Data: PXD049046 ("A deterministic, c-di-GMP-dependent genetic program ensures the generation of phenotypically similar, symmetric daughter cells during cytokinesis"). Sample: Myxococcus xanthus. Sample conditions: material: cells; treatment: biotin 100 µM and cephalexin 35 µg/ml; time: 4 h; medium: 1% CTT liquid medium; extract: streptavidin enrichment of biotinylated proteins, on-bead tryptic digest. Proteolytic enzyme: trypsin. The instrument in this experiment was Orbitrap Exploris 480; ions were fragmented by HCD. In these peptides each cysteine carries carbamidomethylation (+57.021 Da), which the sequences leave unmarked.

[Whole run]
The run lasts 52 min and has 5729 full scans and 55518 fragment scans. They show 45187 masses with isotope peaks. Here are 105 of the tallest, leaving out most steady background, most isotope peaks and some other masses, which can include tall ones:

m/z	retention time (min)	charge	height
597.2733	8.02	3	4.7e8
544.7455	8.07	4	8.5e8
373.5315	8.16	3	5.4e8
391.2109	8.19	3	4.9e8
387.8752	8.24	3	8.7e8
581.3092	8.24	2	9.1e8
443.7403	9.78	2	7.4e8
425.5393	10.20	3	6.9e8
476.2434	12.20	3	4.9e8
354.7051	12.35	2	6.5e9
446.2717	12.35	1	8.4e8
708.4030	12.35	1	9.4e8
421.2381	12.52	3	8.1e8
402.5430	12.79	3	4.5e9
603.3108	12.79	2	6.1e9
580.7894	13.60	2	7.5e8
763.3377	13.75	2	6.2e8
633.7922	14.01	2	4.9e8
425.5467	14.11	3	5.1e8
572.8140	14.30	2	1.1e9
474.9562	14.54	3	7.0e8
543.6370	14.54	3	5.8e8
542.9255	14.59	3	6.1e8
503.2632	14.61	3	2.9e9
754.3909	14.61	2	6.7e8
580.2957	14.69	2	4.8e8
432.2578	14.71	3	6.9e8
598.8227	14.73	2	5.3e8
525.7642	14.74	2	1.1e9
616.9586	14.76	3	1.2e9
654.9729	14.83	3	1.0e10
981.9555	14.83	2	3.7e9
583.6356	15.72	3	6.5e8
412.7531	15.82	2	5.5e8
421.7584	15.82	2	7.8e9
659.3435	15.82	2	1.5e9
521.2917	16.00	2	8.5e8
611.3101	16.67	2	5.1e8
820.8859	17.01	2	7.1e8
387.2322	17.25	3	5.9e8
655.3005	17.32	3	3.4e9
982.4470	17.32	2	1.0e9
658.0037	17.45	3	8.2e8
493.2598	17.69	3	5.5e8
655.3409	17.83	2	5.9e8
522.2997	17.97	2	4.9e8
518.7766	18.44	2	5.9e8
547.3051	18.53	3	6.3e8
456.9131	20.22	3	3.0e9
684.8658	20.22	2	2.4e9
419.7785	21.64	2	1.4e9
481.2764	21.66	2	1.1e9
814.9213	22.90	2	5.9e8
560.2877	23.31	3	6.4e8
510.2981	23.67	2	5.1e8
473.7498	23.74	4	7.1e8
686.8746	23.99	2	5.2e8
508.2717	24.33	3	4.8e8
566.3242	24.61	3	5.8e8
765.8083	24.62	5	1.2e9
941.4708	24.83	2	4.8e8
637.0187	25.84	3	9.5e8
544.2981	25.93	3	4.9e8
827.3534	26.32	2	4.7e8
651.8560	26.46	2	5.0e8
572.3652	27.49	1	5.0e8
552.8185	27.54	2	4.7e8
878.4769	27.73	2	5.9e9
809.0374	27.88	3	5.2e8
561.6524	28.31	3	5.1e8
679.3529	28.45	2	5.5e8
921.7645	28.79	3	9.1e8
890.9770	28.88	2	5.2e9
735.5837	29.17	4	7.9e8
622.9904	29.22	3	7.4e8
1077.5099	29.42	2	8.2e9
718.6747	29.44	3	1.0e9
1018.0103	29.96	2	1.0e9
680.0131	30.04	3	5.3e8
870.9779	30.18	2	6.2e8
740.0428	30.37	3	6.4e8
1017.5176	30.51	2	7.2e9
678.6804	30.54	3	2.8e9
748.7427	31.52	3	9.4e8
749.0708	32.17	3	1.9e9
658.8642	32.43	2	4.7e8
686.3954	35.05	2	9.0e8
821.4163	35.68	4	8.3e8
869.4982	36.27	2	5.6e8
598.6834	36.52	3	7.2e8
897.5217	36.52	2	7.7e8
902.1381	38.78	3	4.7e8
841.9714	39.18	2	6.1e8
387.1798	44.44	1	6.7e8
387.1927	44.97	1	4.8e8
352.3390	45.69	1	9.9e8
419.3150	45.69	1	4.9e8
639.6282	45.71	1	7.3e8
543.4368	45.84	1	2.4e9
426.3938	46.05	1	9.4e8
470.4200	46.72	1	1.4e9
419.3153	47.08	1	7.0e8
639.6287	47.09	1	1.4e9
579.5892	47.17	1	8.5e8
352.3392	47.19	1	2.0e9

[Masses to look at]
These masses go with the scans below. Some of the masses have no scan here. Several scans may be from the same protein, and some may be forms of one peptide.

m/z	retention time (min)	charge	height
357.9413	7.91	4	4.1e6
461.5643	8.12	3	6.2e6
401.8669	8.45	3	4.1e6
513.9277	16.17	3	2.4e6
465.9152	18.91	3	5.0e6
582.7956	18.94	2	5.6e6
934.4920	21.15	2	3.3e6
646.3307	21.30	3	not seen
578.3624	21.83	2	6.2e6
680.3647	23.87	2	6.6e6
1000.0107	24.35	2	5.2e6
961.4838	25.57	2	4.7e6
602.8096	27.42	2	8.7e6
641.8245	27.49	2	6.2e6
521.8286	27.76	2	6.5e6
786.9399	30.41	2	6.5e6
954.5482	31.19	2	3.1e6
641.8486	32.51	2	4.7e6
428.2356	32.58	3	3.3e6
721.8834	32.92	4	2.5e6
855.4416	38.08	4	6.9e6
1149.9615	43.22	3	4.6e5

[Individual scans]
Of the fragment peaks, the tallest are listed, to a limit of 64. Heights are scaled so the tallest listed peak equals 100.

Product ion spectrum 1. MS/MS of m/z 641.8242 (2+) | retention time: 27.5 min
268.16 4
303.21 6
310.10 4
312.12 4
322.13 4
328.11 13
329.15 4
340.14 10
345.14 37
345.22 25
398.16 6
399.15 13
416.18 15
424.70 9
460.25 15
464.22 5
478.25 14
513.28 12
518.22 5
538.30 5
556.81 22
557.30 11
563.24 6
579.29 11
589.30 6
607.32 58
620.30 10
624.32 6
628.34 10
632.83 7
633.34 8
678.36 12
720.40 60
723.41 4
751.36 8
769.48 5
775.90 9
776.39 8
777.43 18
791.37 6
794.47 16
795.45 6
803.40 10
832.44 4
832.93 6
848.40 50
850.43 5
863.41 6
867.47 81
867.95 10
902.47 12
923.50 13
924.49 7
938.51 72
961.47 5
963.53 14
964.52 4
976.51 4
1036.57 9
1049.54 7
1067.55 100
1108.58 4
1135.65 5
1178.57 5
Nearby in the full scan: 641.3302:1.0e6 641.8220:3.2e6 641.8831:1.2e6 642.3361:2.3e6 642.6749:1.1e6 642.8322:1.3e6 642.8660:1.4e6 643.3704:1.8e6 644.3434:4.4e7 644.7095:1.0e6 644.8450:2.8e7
Peptide call: SQEAFIFDAVR
Assignment confidence: 0.99
Runners-up: nothing close
Source protein: Acetyl-CoA acetyltransferase family protein (MXAN_6988, Q1CWX1)
Ions assigned:
m/z 345.22: y3
m/z 460.25: y4
m/z 607.32: y5
m/z 720.40: y6
m/z 867.47: y7
m/z 938.51: y8
m/z 1067.55: y9
m/z 345.14: b3
m/z 416.18: b4
m/z 563.24: b5
m/z 1049.54: y9-H2O
m/z 328.11: b3-NH3
m/z 398.16: b4-H2O
m/z 399.15: b4-NH3
m/z 329.15: int. QEA

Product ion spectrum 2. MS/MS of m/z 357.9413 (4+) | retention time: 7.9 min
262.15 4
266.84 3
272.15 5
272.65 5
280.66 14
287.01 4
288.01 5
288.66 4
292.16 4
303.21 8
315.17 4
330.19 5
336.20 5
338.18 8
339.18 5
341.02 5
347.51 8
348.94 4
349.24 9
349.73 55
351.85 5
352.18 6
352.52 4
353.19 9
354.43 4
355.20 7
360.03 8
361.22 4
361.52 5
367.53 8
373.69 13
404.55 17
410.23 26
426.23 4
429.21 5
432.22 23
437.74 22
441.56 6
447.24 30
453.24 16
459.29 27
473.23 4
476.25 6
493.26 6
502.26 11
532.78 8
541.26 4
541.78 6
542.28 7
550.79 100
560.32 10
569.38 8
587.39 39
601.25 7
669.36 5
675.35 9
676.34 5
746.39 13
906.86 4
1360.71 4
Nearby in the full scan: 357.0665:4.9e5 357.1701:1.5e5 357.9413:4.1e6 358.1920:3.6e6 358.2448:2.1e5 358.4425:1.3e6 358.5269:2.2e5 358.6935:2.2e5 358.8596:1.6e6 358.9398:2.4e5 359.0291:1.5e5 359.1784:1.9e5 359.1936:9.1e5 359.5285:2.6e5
Peptide call: AEKPEKADKGEAR
Assignment confidence: 0.99
Runners-up: nothing close
Source protein: OB-fold nucleic acid binding domain protein (MXAN_2808, Q1D8J8)
Ions assigned:
m/z 432.22: y4
m/z 560.32: y5
m/z 280.66: y5++
m/z 675.35: y6
m/z 338.18: y6++
m/z 746.39: y7
m/z 373.69: y7++
m/z 437.74: y8++
m/z 292.16: y8+++
m/z 502.26: y9++
m/z 550.79: y10++
m/z 367.53: y10+++
m/z 410.23: y11+++
m/z 453.24: y12+++
m/z 272.15: y5-NH3++
m/z 493.26: y9-H2O++
m/z 541.78: y10-H2O++
m/z 542.28: y10-NH3++
m/z 315.17: int. KAD
m/z 355.20: int. EKP
m/z 541.26: int. PEKAD
m/z 669.36: int. PEKADK

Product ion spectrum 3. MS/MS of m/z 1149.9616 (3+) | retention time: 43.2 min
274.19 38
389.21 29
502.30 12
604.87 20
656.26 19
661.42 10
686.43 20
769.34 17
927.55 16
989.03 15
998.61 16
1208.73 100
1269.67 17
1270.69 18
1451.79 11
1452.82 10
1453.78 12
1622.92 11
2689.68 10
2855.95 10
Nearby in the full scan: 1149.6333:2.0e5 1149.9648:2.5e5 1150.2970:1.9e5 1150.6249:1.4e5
Peptide call: LFPTIGAQVENVTVGPAEGEDLPLAQLALIDVR via the M+2 peak
Assignment confidence: 0.90
Runners-up: nothing close
Source protein: AsmA family protein (MXAN_0182, Q1DFV8)
Ions assigned:
m/z 274.19: y2
m/z 389.21: y3
m/z 502.30: y4
m/z 686.43: y6
m/z 927.55: y8
m/z 998.61: y9
m/z 1208.73: y11
m/z 604.87: y11++
m/z 661.42: y12++
m/z 1622.92: y15
m/z 989.03: y19++
m/z 1269.67: b12
m/z 1451.79: b14-H2O

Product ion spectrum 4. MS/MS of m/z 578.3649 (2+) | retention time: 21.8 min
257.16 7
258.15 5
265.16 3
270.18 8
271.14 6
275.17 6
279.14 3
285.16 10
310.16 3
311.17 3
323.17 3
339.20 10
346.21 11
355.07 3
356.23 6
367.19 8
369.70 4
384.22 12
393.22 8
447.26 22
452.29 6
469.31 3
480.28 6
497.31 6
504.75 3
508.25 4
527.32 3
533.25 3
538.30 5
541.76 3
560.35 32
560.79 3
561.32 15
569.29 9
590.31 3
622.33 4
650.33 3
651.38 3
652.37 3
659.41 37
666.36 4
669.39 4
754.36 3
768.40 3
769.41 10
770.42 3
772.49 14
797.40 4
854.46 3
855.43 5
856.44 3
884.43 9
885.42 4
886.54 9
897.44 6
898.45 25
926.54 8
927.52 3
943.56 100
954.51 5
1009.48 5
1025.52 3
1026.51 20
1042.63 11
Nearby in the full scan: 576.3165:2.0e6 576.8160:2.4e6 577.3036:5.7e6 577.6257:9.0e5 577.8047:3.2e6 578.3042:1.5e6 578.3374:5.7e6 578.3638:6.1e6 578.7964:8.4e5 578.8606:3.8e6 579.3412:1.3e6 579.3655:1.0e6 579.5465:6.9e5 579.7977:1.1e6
Peptide call: LVGNLVLTAQK
Assignment confidence: 0.90
Runners-up: nothing close
Source protein: OB-fold nucleic acid binding domain protein (MXAN_2808, Q1D8J8)
Ions assigned:
m/z 275.17: y2
m/z 346.21: y3
m/z 447.26: y4
m/z 560.35: y5
m/z 659.41: y6
m/z 772.49: y7
m/z 886.54: y8
m/z 943.56: y9
m/z 1042.63: y10
m/z 270.18: b3
m/z 384.22: b4
m/z 497.31: b5
m/z 257.16: y2-H2O
m/z 258.15: y2-NH3
m/z 926.54: y9-NH3
m/z 367.19: b4-NH3
m/z 480.28: b5-NH3
m/z 356.23: a4
m/z 469.31: a5
m/z 271.14: int. VGN
m/z 285.16: int. GNL

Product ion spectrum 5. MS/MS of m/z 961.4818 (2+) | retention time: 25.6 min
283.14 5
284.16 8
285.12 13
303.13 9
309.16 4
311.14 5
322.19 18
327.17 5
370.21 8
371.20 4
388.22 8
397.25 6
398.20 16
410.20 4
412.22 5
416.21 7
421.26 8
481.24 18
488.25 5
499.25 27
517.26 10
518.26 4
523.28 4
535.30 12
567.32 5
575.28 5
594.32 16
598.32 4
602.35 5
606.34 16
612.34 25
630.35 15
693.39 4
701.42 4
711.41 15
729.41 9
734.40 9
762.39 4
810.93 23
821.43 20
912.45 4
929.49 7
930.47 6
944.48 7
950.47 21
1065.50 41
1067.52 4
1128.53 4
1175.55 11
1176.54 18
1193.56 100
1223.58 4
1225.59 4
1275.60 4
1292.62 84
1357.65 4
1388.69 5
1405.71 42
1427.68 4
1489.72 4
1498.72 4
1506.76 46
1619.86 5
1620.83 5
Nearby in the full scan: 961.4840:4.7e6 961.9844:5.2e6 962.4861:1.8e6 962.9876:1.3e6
Peptide call: SGASLTLVQDESQANVFR
Assignment confidence: 0.99
Runners-up: nothing close
Source protein: Protein translocase subunit SecD (secD, Q1D3B6)
Ions assigned:
m/z 322.19: y2
m/z 421.26: y3
m/z 535.30: y4
m/z 606.34: y5
m/z 734.40: y6
m/z 821.43: y7
m/z 950.47: y8
m/z 1065.50: y9
m/z 1193.56: y10
m/z 1292.62: y11
m/z 1405.71: y12
m/z 1506.76: y13
m/z 303.13: b4
m/z 416.21: b5
m/z 517.26: b6
m/z 630.35: b7
m/z 729.41: b8
m/z 1175.55: y10-H2O
m/z 1176.54: y10-NH3
m/z 1275.60: y11-NH3
m/z 1388.69: y12-NH3
m/z 1489.72: y13-NH3
m/z 285.12: b4-H2O
m/z 398.20: b5-H2O
m/z 499.25: b6-H2O
m/z 612.34: b7-H2O
m/z 711.41: b8-H2O
m/z 388.22: a5
m/z 602.35: a7
m/z 701.42: a8

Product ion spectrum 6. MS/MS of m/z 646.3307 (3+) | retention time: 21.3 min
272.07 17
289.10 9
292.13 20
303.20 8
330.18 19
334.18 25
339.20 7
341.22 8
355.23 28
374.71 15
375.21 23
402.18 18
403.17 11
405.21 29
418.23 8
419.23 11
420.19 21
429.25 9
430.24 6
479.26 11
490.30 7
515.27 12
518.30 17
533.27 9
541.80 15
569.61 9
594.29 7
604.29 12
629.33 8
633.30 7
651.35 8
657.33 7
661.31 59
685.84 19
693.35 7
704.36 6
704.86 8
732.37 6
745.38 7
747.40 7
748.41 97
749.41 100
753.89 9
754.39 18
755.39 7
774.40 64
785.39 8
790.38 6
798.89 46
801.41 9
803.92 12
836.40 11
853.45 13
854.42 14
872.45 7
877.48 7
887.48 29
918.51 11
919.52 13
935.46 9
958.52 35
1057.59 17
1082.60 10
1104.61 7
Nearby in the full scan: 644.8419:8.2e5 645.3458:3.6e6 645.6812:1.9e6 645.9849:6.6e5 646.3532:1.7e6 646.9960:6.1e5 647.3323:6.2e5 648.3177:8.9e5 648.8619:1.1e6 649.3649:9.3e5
Peptide call: VLQPEGPSDHAIVDFNAK
Assignment confidence: 0.90
Runners-up: nothing close
Source protein: Methyltransferase (BHS09_29915, A0AAE6KUW2)
Ions assigned:
m/z 479.26: y4
m/z 594.29: y5
m/z 693.35: y6
m/z 877.48: y8
m/z 657.33: y12++
m/z 685.84: y13++
m/z 798.89: y15++
m/z 341.22: b3
m/z 430.24: y8-H2O++
m/z 790.38: y15-NH3++
m/z 704.36: b7-NH3
Probably mixed in: VMVVVSDTGQGIPPEHLR (3+), giving b3 330.18, b4 429.25, y5 651.35, y6 748.41, y8 918.51

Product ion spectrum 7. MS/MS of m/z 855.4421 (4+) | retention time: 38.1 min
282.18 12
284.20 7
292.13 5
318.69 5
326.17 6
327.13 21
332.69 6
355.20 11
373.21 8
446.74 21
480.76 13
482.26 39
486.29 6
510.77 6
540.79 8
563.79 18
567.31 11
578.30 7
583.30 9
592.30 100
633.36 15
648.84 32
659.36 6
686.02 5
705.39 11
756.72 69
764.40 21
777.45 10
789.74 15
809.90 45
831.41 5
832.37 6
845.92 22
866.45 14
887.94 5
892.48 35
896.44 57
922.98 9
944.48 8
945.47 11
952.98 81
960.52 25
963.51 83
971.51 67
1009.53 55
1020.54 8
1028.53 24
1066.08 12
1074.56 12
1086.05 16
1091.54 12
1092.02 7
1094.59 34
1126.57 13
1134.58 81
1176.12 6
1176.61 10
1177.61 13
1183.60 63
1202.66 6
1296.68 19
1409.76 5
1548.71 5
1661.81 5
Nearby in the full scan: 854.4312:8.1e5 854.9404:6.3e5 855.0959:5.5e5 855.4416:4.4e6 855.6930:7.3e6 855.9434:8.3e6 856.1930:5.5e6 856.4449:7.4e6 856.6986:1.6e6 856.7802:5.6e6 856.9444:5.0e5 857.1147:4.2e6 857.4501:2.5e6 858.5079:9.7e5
Peptide call: unknown

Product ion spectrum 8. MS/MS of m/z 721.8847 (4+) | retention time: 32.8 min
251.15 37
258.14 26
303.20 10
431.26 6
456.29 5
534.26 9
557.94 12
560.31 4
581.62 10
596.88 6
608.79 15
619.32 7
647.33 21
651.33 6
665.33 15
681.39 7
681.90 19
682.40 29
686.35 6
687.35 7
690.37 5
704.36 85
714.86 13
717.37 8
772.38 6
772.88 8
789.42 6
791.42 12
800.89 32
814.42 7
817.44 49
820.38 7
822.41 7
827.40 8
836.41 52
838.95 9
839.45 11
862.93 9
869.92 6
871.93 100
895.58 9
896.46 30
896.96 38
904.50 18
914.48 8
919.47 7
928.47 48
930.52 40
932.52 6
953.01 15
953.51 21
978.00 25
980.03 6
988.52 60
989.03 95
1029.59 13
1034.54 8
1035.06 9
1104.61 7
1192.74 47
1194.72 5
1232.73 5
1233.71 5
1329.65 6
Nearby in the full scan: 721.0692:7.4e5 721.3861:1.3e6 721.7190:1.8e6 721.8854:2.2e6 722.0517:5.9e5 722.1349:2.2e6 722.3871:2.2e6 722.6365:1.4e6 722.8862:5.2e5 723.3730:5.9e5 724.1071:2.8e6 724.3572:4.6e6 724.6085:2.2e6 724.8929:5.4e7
Peptide call: IEHVHTPGNSSGIVDGAALVLIGSEQVGK
Assignment confidence: 0.98
Runners-up: nothing close
Source protein: Acetyl-CoA acetyltransferase family protein (MXAN_6988, Q1CWX1)
Ions assigned:
m/z 303.20: y3
m/z 431.26: y4
m/z 560.31: y5
m/z 647.33: y6
m/z 704.36: y7
m/z 817.44: y8
m/z 930.52: y9
m/z 1029.59: y10
m/z 717.37: b6
m/z 814.42: b7
m/z 608.79: b12++
m/z 1329.65: b13
m/z 665.33: b13++
m/z 714.86: b14++
m/z 772.38: b15++
m/z 800.89: b16++
m/z 534.26: b16+++
m/z 836.41: b17++
m/z 557.94: b17+++
m/z 871.93: b18++
m/z 581.62: b18+++
m/z 928.47: b19++
m/z 619.32: b19+++
m/z 978.00: b20++
m/z 1034.54: b21++
m/z 686.35: y7-H2O
m/z 827.40: b17-H2O++
m/z 862.93: b18-H2O++
m/z 919.47: b19-H2O++
m/z 772.88: b15++ isotope
Probably mixed in: SVAIDSDEIKTVLTETELAK (3+), giving b3 258.14, y6 690.37, y7 791.42, y8 904.50, y10 1104.61

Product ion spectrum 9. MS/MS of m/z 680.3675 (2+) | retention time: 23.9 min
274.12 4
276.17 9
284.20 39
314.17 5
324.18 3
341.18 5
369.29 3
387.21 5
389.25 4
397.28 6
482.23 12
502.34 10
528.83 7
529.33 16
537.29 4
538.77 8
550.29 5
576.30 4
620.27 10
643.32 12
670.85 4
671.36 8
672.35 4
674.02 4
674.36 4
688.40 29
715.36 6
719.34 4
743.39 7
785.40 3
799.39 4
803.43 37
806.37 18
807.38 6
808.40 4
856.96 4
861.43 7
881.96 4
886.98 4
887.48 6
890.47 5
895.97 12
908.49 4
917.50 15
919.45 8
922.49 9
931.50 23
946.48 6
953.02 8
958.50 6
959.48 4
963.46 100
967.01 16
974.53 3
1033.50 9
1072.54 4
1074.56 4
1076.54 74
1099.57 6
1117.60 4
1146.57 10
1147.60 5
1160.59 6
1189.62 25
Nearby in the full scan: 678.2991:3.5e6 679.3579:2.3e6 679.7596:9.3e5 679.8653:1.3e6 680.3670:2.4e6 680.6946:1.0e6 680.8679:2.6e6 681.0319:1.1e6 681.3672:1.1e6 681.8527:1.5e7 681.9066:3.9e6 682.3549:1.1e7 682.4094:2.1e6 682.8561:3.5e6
Peptide call: AVILCDGELITR
Assignment confidence: 0.99
Runners-up: nothing close
Source protein: Mutant NtrC-like activator (Q6VMT3)
Ions assigned:
m/z 276.17: y2
m/z 389.25: y3
m/z 502.34: y4
m/z 688.40: y6
m/z 803.43: y7
m/z 963.46: y8
m/z 482.23: y8++
m/z 1076.54: y9
m/z 538.77: y9++
m/z 1189.62: y10
m/z 284.20: b3
m/z 397.28: b4
m/z 672.35: b6
m/z 785.40: y7-H2O
m/z 369.29: a4
m/z 671.36: precursor-H2O++
m/z 274.12: int. LC
m/z 387.21: int. ILC

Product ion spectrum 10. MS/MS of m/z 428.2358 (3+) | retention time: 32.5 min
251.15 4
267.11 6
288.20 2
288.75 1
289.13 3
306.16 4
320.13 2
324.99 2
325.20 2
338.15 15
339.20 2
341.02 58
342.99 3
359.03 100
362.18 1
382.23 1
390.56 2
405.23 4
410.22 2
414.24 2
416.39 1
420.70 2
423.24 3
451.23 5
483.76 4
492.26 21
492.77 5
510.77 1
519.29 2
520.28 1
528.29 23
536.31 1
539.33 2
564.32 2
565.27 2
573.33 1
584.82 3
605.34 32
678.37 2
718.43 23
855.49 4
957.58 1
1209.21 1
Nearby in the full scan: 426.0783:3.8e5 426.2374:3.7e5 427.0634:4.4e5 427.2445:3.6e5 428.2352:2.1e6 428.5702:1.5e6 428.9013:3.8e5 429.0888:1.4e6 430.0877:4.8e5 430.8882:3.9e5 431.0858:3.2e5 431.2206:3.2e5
Peptide call: GGLAEHILSVMR
Assignment confidence: 0.70
Runners-up: GGLAEHLLSVMR - 0.30
Mass alone cannot separate the I and L versions.
Source protein: OB-fold nucleic acid binding domain protein (MXAN_2808, Q1D8J8)
Ions assigned (top candidate):
m/z 306.16: y2
m/z 405.23: y3
m/z 492.26: y4
m/z 605.34: y5
m/z 718.43: y6
m/z 855.49: y7
m/z 492.77: y8++
m/z 528.29: y9++
m/z 584.82: y10++
m/z 565.27: b6
m/z 678.37: b7
m/z 289.13: y2-NH3
m/z 483.76: y8-H2O++
m/z 320.13: int. AEH-H2O
m/z 338.15: int. AEH
m/z 451.23: int. LAEH

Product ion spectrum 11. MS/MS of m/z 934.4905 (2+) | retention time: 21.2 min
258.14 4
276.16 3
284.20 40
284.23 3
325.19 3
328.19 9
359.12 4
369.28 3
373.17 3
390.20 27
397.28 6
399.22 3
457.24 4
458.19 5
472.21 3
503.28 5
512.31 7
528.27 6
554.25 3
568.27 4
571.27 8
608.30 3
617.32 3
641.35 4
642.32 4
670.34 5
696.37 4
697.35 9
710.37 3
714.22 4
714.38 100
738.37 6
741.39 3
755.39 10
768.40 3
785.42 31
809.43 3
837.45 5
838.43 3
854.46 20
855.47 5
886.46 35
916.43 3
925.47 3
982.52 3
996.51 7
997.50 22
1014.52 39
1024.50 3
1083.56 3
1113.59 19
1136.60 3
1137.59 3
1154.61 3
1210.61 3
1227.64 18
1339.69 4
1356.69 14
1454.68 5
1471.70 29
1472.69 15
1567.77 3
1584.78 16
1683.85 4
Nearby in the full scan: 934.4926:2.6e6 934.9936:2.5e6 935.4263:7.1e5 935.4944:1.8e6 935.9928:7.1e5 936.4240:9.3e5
Peptide call: AIVLDENVQTAPNINEK
Assignment confidence: 0.99
Runners-up: nothing close
Source protein: Protein translocase subunit SecD (secD, Q1D3B6)
Ions assigned:
m/z 276.16: y2
m/z 390.20: y3
m/z 503.28: y4
m/z 617.32: y5
m/z 714.38: y6
m/z 785.42: y7
m/z 886.46: y8
m/z 1014.52: y9
m/z 1113.59: y10
m/z 1227.64: y11
m/z 1356.69: y12
m/z 1471.70: y13
m/z 1584.78: y14
m/z 1683.85: y15
m/z 284.20: b3
m/z 397.28: b4
m/z 512.31: b5
m/z 641.35: b6
m/z 755.39: b7
m/z 854.46: b8
m/z 982.52: b9
m/z 1083.56: b10
m/z 1154.61: b11
m/z 258.14: y2-H2O
m/z 373.17: y3-NH3
m/z 696.37: y6-H2O
m/z 697.35: y6-NH3
m/z 996.51: y9-H2O
m/z 997.50: y9-NH3
m/z 1210.61: y11-NH3
m/z 670.34: y12-NH3++
m/z 1454.68: y13-NH3
m/z 1567.77: y14-NH3
m/z 738.37: b7-NH3
m/z 837.45: b8-NH3
m/z 1136.60: b11-H2O
m/z 1137.59: b11-NH3
m/z 369.28: a4
m/z 325.19: int. PNI
m/z 328.19: int. VLD
m/z 458.19: int. DENV
m/z 472.21: int. LDEN
m/z 568.27: int. PNINE

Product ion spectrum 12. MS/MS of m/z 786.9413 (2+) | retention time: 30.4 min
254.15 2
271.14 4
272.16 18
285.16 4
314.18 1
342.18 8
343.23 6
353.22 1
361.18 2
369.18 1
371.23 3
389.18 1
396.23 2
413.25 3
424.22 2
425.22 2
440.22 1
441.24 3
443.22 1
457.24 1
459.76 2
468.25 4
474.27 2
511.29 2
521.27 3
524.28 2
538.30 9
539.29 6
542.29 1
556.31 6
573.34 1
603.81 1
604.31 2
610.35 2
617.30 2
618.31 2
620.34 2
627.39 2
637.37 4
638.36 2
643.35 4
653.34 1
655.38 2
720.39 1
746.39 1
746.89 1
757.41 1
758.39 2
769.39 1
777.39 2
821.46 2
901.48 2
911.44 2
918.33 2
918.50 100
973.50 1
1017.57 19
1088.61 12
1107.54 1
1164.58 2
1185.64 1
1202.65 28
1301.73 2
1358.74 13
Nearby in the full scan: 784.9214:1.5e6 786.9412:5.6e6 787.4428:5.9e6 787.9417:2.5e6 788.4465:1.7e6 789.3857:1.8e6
Peptide call: TIGVNAVPTFVLGER
Assignment confidence: 0.99
Runners-up: nothing close
Source protein: Thioredoxin domain protein (MXAN_6602, Q1CY02)
Ions assigned:
m/z 361.18: y3
m/z 474.27: y4
m/z 573.34: y5
m/z 821.46: y7
m/z 918.50: y8
m/z 459.76: y8++
m/z 1017.57: y9
m/z 1088.61: y10
m/z 1202.65: y11
m/z 1301.73: y12
m/z 1358.74: y13
m/z 272.16: b3
m/z 371.23: b4
m/z 556.31: b6
m/z 655.38: b7
m/z 457.24: y4-NH3
m/z 901.48: y8-NH3
m/z 1185.64: y11-NH3
m/z 254.15: b3-H2O
m/z 353.22: b4-H2O
m/z 468.25: b5-NH3
m/z 538.30: b6-H2O
m/z 539.29: b6-NH3
m/z 637.37: b7-H2O
m/z 638.36: b7-NH3
m/z 343.23: a4
m/z 627.39: a7
m/z 271.14: int. GVN
m/z 285.16: int. VNA
m/z 342.18: int. GVNA

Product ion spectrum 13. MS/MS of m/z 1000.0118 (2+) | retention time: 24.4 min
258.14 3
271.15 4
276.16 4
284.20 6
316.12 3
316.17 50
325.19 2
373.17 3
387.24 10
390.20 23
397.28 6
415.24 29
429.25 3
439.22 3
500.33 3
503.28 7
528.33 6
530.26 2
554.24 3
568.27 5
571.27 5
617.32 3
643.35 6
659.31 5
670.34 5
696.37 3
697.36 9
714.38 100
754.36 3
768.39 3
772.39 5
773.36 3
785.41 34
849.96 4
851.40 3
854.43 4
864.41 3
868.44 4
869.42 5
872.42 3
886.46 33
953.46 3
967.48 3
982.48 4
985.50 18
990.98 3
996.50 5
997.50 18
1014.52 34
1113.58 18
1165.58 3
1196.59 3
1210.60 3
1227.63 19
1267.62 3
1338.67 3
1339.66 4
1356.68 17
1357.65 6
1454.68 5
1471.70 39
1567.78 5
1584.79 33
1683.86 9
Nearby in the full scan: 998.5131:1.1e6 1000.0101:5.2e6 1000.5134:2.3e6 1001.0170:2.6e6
Compared with scan 11, this peptide measures about 131.04 Da heavier. Recurring here: that scan's y7, y8, y9, y11, y12, y13, y14 and y15. Moved by the same mass: scan 11's b3 to 415.24 (b4 here), b5 to 643.35 (b6 here), b6 to 772.39 (b7 here), b8 to 985.50 (b9 here).
Peptide call: MAIVLDENVQTAPNINEK
Assignment confidence: 0.99
Runners-up: nothing close
Source protein: Protein translocase subunit SecD (secD, Q1D3B6)
Ions assigned:
m/z 276.16: y2
m/z 390.20: y3
m/z 503.28: y4
m/z 617.32: y5
m/z 714.38: y6
m/z 785.41: y7
m/z 886.46: y8
m/z 1014.52: y9
m/z 1227.63: y11
m/z 1356.68: y12
m/z 1471.70: y13
m/z 1584.79: y14
m/z 1683.86: y15
m/z 316.17: b3
m/z 415.24: b4
m/z 643.35: b6
m/z 772.39: b7
m/z 985.50: b9
m/z 258.14: y2-H2O
m/z 373.17: y3-NH3
m/z 696.37: y6-H2O
m/z 697.36: y6-NH3
m/z 768.39: y7-NH3
m/z 996.50: y9-H2O
m/z 997.50: y9-NH3
m/z 1210.60: y11-NH3
m/z 1338.67: y12-H2O
m/z 1454.68: y13-NH3
m/z 1196.59: b11-H2O
m/z 387.24: a4
m/z 284.20: int. AIV
m/z 325.19: int. PNI
m/z 397.28: int. AIVL
m/z 568.27: int. PNINE
m/z 1339.66: y12-H2O isotope

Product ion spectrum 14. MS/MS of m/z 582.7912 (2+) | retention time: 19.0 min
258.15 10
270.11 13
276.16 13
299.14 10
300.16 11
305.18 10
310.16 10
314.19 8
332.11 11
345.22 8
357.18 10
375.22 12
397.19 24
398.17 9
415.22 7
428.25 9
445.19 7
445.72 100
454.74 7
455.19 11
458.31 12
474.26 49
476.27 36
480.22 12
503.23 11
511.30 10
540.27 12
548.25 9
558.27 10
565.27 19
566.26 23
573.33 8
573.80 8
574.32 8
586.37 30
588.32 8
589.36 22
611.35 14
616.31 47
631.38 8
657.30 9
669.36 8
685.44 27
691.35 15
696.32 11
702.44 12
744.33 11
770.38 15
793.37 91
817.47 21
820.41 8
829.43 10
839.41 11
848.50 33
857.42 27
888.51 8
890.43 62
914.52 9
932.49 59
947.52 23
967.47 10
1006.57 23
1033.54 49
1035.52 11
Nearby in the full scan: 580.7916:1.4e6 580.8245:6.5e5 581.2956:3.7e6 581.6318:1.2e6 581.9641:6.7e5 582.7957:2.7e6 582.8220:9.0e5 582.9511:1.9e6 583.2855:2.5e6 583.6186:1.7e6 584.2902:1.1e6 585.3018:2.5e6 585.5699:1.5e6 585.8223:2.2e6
Peptide call: MTDDLITVEK
Assignment confidence: 0.90
Runners-up: nothing close
Source protein: AsmA family protein (MXAN_0182, Q1DFV8)
Ions assigned:
m/z 276.16: y2
m/z 375.22: y3
m/z 476.27: y4
m/z 589.36: y5
m/z 702.44: y6
m/z 817.47: y7
m/z 932.49: y8
m/z 1033.54: y9
m/z 258.15: y2-H2O
m/z 573.80: precursor-H2O++
Probably mixed in: GMKGELPGSPPDFEASK (3+), giving y3 305.18, b5 503.23, b6 616.31, y6 696.32, b8 770.38, y7 793.37, b9 857.42, y8 890.43

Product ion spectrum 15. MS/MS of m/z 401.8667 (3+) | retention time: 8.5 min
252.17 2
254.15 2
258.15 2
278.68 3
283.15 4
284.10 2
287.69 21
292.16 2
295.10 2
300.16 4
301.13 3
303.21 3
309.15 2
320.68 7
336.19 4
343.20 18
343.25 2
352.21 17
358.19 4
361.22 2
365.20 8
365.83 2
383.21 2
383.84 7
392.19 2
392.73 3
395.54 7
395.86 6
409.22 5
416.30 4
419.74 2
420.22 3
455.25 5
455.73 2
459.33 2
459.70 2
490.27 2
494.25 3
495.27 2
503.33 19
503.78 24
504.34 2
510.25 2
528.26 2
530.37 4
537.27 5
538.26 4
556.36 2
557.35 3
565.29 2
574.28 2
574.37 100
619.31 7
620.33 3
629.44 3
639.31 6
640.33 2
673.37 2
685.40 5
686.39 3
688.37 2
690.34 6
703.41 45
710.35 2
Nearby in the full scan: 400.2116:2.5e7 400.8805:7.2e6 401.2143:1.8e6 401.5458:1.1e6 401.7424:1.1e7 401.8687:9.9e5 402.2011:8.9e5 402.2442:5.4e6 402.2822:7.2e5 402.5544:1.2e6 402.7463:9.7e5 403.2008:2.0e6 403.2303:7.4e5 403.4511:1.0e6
Peptide call: RAHEATEYAR
Assignment confidence: 0.90
Runners-up: nothing close
Source protein: Thioredoxin domain protein (MXAN_6602, Q1CY02)
Ions assigned:
m/z 409.22: y3
m/z 538.26: y4
m/z 639.31: y5
m/z 710.35: y6
m/z 365.20: b3
m/z 494.25: b4
m/z 565.29: b5
m/z 283.15: b5++
m/z 392.19: y3-NH3
m/z 395.86: precursor-H2O+++

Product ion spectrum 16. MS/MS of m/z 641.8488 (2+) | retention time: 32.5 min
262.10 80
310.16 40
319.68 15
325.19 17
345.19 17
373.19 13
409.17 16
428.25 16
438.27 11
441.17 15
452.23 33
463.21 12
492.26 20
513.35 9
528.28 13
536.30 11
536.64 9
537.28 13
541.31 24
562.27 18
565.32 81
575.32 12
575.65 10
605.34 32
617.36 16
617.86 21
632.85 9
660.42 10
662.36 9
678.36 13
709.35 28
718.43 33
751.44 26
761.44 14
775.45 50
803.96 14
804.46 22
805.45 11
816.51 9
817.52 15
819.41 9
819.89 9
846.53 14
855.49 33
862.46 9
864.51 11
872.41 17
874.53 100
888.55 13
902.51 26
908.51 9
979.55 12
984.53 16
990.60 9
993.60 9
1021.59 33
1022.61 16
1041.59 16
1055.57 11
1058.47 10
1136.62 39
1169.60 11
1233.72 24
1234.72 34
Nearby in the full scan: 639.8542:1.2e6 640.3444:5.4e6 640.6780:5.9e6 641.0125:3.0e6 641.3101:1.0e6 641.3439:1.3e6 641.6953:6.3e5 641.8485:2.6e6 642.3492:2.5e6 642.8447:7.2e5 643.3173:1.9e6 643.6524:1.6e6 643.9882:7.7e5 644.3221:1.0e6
Peptide call: GGLAEHILSVMR
Assignment confidence: 0.65
Runners-up: GGLAEHLLSVMR - 0.25
Mass alone cannot separate the I and L versions.
Source protein: OB-fold nucleic acid binding domain protein (MXAN_2808, Q1D8J8)
Ions assigned (top candidate):
m/z 492.26: y4
m/z 605.34: y5
m/z 718.43: y6
m/z 855.49: y7
m/z 428.25: y7++
m/z 984.53: y8
m/z 1055.57: y9
m/z 528.28: y9++
m/z 678.36: b7
m/z 632.85: precursor-H2O++

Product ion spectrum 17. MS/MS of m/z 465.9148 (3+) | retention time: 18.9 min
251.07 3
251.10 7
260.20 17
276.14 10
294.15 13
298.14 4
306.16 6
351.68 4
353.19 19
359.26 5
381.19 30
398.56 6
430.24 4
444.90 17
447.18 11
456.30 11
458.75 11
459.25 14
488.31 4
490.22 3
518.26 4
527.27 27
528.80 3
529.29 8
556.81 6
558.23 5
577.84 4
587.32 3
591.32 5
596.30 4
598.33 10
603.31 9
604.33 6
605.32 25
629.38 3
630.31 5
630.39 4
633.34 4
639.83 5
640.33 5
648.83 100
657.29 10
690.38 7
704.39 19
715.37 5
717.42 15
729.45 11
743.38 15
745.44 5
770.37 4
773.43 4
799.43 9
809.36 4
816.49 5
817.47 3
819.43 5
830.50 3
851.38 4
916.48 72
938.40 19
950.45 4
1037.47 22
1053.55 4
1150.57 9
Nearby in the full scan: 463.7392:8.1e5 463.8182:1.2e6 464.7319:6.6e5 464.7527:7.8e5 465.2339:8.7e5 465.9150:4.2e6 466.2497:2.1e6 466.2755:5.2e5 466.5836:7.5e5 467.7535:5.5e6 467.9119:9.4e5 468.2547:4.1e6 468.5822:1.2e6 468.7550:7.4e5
Peptide call: VSGVHPEAMEVLK
Assignment confidence: 0.99
Runners-up: nothing close
Source protein: Mutant NtrC-like activator (Q6VMT3)
Ions assigned:
m/z 260.20: y2
m/z 359.26: y3
m/z 488.31: y4
m/z 690.38: y6
m/z 819.43: y7
m/z 916.48: y8
m/z 458.75: y8++
m/z 1053.55: y9
m/z 527.27: y9++
m/z 605.32: y11++
m/z 648.83: y12++
m/z 1037.47: b10
m/z 518.26: y9-H2O++
m/z 639.83: y12-H2O++
m/z 640.33: y12-NH3++
m/z 294.15: int. GVH
m/z 298.14: int. PEA
m/z 381.19: int. SGVH
m/z 558.23: int. PEAME
m/z 657.29: int. PEAMEV

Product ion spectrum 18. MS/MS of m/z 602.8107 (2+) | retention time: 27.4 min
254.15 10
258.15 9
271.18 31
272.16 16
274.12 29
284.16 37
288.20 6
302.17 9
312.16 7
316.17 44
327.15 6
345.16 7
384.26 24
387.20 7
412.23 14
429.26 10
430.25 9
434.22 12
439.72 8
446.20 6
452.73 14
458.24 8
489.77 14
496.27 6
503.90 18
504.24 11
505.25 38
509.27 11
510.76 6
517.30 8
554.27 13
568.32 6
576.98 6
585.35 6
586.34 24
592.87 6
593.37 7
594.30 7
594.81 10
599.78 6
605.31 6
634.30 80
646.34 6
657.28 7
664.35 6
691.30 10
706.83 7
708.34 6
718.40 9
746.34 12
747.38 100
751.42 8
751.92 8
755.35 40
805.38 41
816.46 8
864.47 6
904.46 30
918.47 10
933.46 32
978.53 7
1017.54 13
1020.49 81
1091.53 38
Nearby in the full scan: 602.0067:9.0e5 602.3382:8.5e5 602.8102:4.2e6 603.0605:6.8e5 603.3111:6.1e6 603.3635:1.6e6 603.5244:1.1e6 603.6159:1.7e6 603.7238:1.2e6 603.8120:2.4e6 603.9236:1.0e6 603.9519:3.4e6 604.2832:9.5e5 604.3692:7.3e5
Peptide call: IASWLEAMQR
Assignment confidence: 0.99
Runners-up: nothing close
Source protein: OB-fold nucleic acid binding domain protein (MXAN_2808, Q1D8J8)
Ions assigned:
m/z 434.22: y3
m/z 505.25: y4
m/z 634.30: y5
m/z 747.38: y6
m/z 933.46: y7
m/z 1020.49: y8
m/z 1091.53: y9
m/z 272.16: b3
m/z 458.24: b4
m/z 254.15: b3-H2O
m/z 430.25: a4
m/z 327.15: int. ASW-H2O
m/z 345.16: int. ASW
m/z 387.20: int. SWL

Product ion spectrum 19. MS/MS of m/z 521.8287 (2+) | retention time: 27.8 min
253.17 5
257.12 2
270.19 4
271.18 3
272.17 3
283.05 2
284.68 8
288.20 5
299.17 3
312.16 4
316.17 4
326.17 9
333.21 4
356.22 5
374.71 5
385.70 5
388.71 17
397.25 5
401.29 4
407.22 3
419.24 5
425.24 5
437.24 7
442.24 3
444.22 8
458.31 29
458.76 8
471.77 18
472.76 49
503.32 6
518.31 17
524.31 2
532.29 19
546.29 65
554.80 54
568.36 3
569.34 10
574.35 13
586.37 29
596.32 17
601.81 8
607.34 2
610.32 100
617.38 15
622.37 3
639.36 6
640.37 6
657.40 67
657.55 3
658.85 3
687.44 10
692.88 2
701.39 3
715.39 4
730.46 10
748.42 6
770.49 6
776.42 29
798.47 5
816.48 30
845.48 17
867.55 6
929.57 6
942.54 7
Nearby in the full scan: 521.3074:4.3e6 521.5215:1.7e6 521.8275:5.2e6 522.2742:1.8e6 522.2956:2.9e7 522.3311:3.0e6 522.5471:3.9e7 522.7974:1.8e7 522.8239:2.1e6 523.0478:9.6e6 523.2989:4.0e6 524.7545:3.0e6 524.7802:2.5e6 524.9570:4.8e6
Peptide call: LLEIAGLSVK
Assignment confidence: 0.90
Runners-up: nothing close
Source protein: Acetyl-CoA acetyltransferase family protein (MXAN_6988, Q1CWX1)
Ions assigned:
m/z 503.32: y5
m/z 574.35: y6
m/z 687.44: y7
m/z 816.48: y8
m/z 929.57: y9
m/z 356.22: b3
m/z 798.47: y8-H2O
Probably mixed in: VPDLVVFPR (2+), giving y2 272.17, b3 312.16, y3 419.24, b4 425.24, y4 518.31, b5 524.31, y5 617.38, y6 730.46, y7 845.48, y8 942.54

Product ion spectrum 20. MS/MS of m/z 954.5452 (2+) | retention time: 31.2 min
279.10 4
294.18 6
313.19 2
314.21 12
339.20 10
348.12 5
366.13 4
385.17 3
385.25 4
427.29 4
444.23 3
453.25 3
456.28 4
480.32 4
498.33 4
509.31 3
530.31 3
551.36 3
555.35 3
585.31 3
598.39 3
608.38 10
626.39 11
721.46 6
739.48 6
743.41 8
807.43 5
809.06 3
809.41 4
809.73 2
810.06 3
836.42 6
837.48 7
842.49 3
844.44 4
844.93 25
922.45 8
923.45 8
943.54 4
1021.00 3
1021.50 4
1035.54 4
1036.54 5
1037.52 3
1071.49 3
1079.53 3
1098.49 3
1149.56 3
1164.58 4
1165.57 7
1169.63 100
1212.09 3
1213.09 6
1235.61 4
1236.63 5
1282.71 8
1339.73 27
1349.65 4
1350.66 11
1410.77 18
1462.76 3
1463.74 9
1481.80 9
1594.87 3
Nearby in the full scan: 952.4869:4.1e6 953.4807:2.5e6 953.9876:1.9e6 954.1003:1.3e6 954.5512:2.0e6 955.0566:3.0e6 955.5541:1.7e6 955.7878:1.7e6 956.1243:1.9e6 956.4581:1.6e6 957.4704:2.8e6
Peptide call: TLVLAAGLPETVGGVQLNR
Assignment confidence: 0.99
Runners-up: nothing close
Source protein: Acetyl-CoA acetyltransferase family protein (MXAN_6988, Q1CWX1)
Ions assigned:
m/z 530.31: y4
m/z 743.41: y7
m/z 842.49: y8
m/z 943.54: y9
m/z 1169.63: y11
m/z 585.31: y11++
m/z 1282.71: y12
m/z 1339.73: y13
m/z 1410.77: y14
m/z 1481.80: y15
m/z 1594.87: y16
m/z 314.21: b3
m/z 427.29: b4
m/z 498.33: b5
m/z 626.39: b7
m/z 739.48: b8
m/z 480.32: b5-H2O
m/z 551.36: b6-H2O
m/z 608.38: b7-H2O
m/z 721.46: b8-H2O
m/z 598.39: a7
m/z 313.19: int. LAAG
m/z 339.20: int. AGLP
Probably mixed in: AFPQINAEIDGEDVIFK (2+), giving y2 294.18, b4 444.23, y7 807.43, y8 922.45, y9 1035.54, y10 1164.58, y11 1235.61, y12 1349.65

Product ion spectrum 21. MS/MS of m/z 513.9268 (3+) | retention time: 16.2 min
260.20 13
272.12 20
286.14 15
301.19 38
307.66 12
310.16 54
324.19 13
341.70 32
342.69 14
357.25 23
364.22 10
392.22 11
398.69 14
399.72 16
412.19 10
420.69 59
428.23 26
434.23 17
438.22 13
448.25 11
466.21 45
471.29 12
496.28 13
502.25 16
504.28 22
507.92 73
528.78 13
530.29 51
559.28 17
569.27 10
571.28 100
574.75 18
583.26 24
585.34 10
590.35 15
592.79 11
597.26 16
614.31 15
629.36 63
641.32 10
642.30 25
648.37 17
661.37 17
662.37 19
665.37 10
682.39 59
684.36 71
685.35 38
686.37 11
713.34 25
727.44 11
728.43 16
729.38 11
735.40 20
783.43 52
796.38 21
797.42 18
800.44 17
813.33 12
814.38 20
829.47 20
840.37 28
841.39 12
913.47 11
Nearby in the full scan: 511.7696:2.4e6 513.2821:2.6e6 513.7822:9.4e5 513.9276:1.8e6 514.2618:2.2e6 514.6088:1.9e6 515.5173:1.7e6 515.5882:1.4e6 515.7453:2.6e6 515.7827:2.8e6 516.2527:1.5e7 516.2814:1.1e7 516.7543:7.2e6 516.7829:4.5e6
Peptide call: EK[+226.0776]MKDPNNPLK
Assignment confidence: 0.90
Runners-up: nothing close
Source protein: Thioredoxin domain protein (MXAN_6602, Q1CY02)
Ions assigned:
m/z 260.20: y2
m/z 357.25: y3
m/z 471.29: y4
m/z 585.34: y5
m/z 682.39: y6
m/z 341.70: y6++
m/z 797.42: y7
m/z 528.78: y9++
m/z 665.37: y6-NH3
m/z 466.21: b2-H2O
m/z 597.26: b3-H2O
m/z 840.37: b5-H2O
m/z 420.69: b5-H2O++
m/z 583.26: b8-H2O++
m/z 507.92: precursor-H2O+++
m/z 614.31: int. K[+226.0776]MK

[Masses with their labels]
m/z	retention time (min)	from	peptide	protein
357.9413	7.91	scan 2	AEKPEKADKGEAR	OB-fold nucleic acid binding domain protein (Q1D8J8)
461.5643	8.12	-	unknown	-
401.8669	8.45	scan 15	RAHEATEYAR	Thioredoxin domain protein (Q1CY02)
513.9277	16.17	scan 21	EK[+226.0776]MKDPNNPLK	Thioredoxin domain protein (Q1CY02)
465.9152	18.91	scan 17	VSGVHPEAMEVLK	Mutant NtrC-like activator (Q6VMT3)
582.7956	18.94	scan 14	MTDDLITVEK	AsmA family protein (Q1DFV8)
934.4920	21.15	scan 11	AIVLDENVQTAPNINEK	secD
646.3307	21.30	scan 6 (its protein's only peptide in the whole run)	VLQPEGPSDHAIVDFNAK	Methyltransferase (A0AAE6KUW2) (rests on one peptide)
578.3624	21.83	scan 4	LVGNLVLTAQK	OB-fold nucleic acid binding domain protein (Q1D8J8)
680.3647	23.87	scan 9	AVILCDGELITR	Mutant NtrC-like activator (Q6VMT3)
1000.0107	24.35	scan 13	MAIVLDENVQTAPNINEK	secD
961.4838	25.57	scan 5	SGASLTLVQDESQANVFR	secD
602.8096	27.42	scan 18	IASWLEAMQR	OB-fold nucleic acid binding domain protein (Q1D8J8)
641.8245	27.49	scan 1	SQEAFIFDAVR	Acetyl-CoA acetyltransferase family protein (Q1CWX1)
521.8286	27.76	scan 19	LLEIAGLSVK	Acetyl-CoA acetyltransferase family protein (Q1CWX1)
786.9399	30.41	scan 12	TIGVNAVPTFVLGER	Thioredoxin domain protein (Q1CY02)
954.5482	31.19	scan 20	TLVLAAGLPETVGGVQLNR	Acetyl-CoA acetyltransferase family protein (Q1CWX1)
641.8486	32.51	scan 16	GGLAEHILSVMR (I or L uncertain)	OB-fold nucleic acid binding domain protein (Q1D8J8)
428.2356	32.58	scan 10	GGLAEHILSVMR (I or L uncertain)	OB-fold nucleic acid binding domain protein (Q1D8J8)
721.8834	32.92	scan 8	IEHVHTPGNSSGIVDGAALVLIGSEQVGK	Acetyl-CoA acetyltransferase family protein (Q1CWX1)
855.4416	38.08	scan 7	unknown	-
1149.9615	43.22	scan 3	LFPTIGAQVENVTVGPAEGEDLPLAQLALIDVR via the M+2 peak	AsmA family protein (Q1DFV8)

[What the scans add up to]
- Scans 1, 8, 19 and 20: 4 peptides of Acetyl-CoA acetyltransferase family protein (MXAN_6988, Q1CWX1). These scans cover residues 2-12, 72-90, 248-276 and 310-319 of its 403 residues.
- Scans 2, 4, 10, 16 and 18: 4 peptides of OB-fold nucleic acid binding domain protein (MXAN_2808, Q1D8J8). These scans cover residues 135-147, 206-217, 258-268 and 324-333 of its 466 residues.
- Scans 3 and 14: 2 peptides of AsmA family protein (MXAN_0182, Q1DFV8). These scans cover residues 66-98 and 598-607 of its 900 residues.
- Scans 5, 11 and 13: 3 peptides of Protein translocase subunit SecD (secD, Q1D3B6). These scans cover residues 145-162 and 351-368 of its 590 residues.
- Scans 9 and 17: 2 peptides of Mutant NtrC-like activator (Q6VMT3). These scans cover residues 340-352 and 370-381 of its 484 residues.
- Scans 12, 15 and 21: 3 peptides of Thioredoxin domain protein (MXAN_6602, Q1CY02). These scans cover residues 72-82, 103-112 and 177-191 of its 218 residues.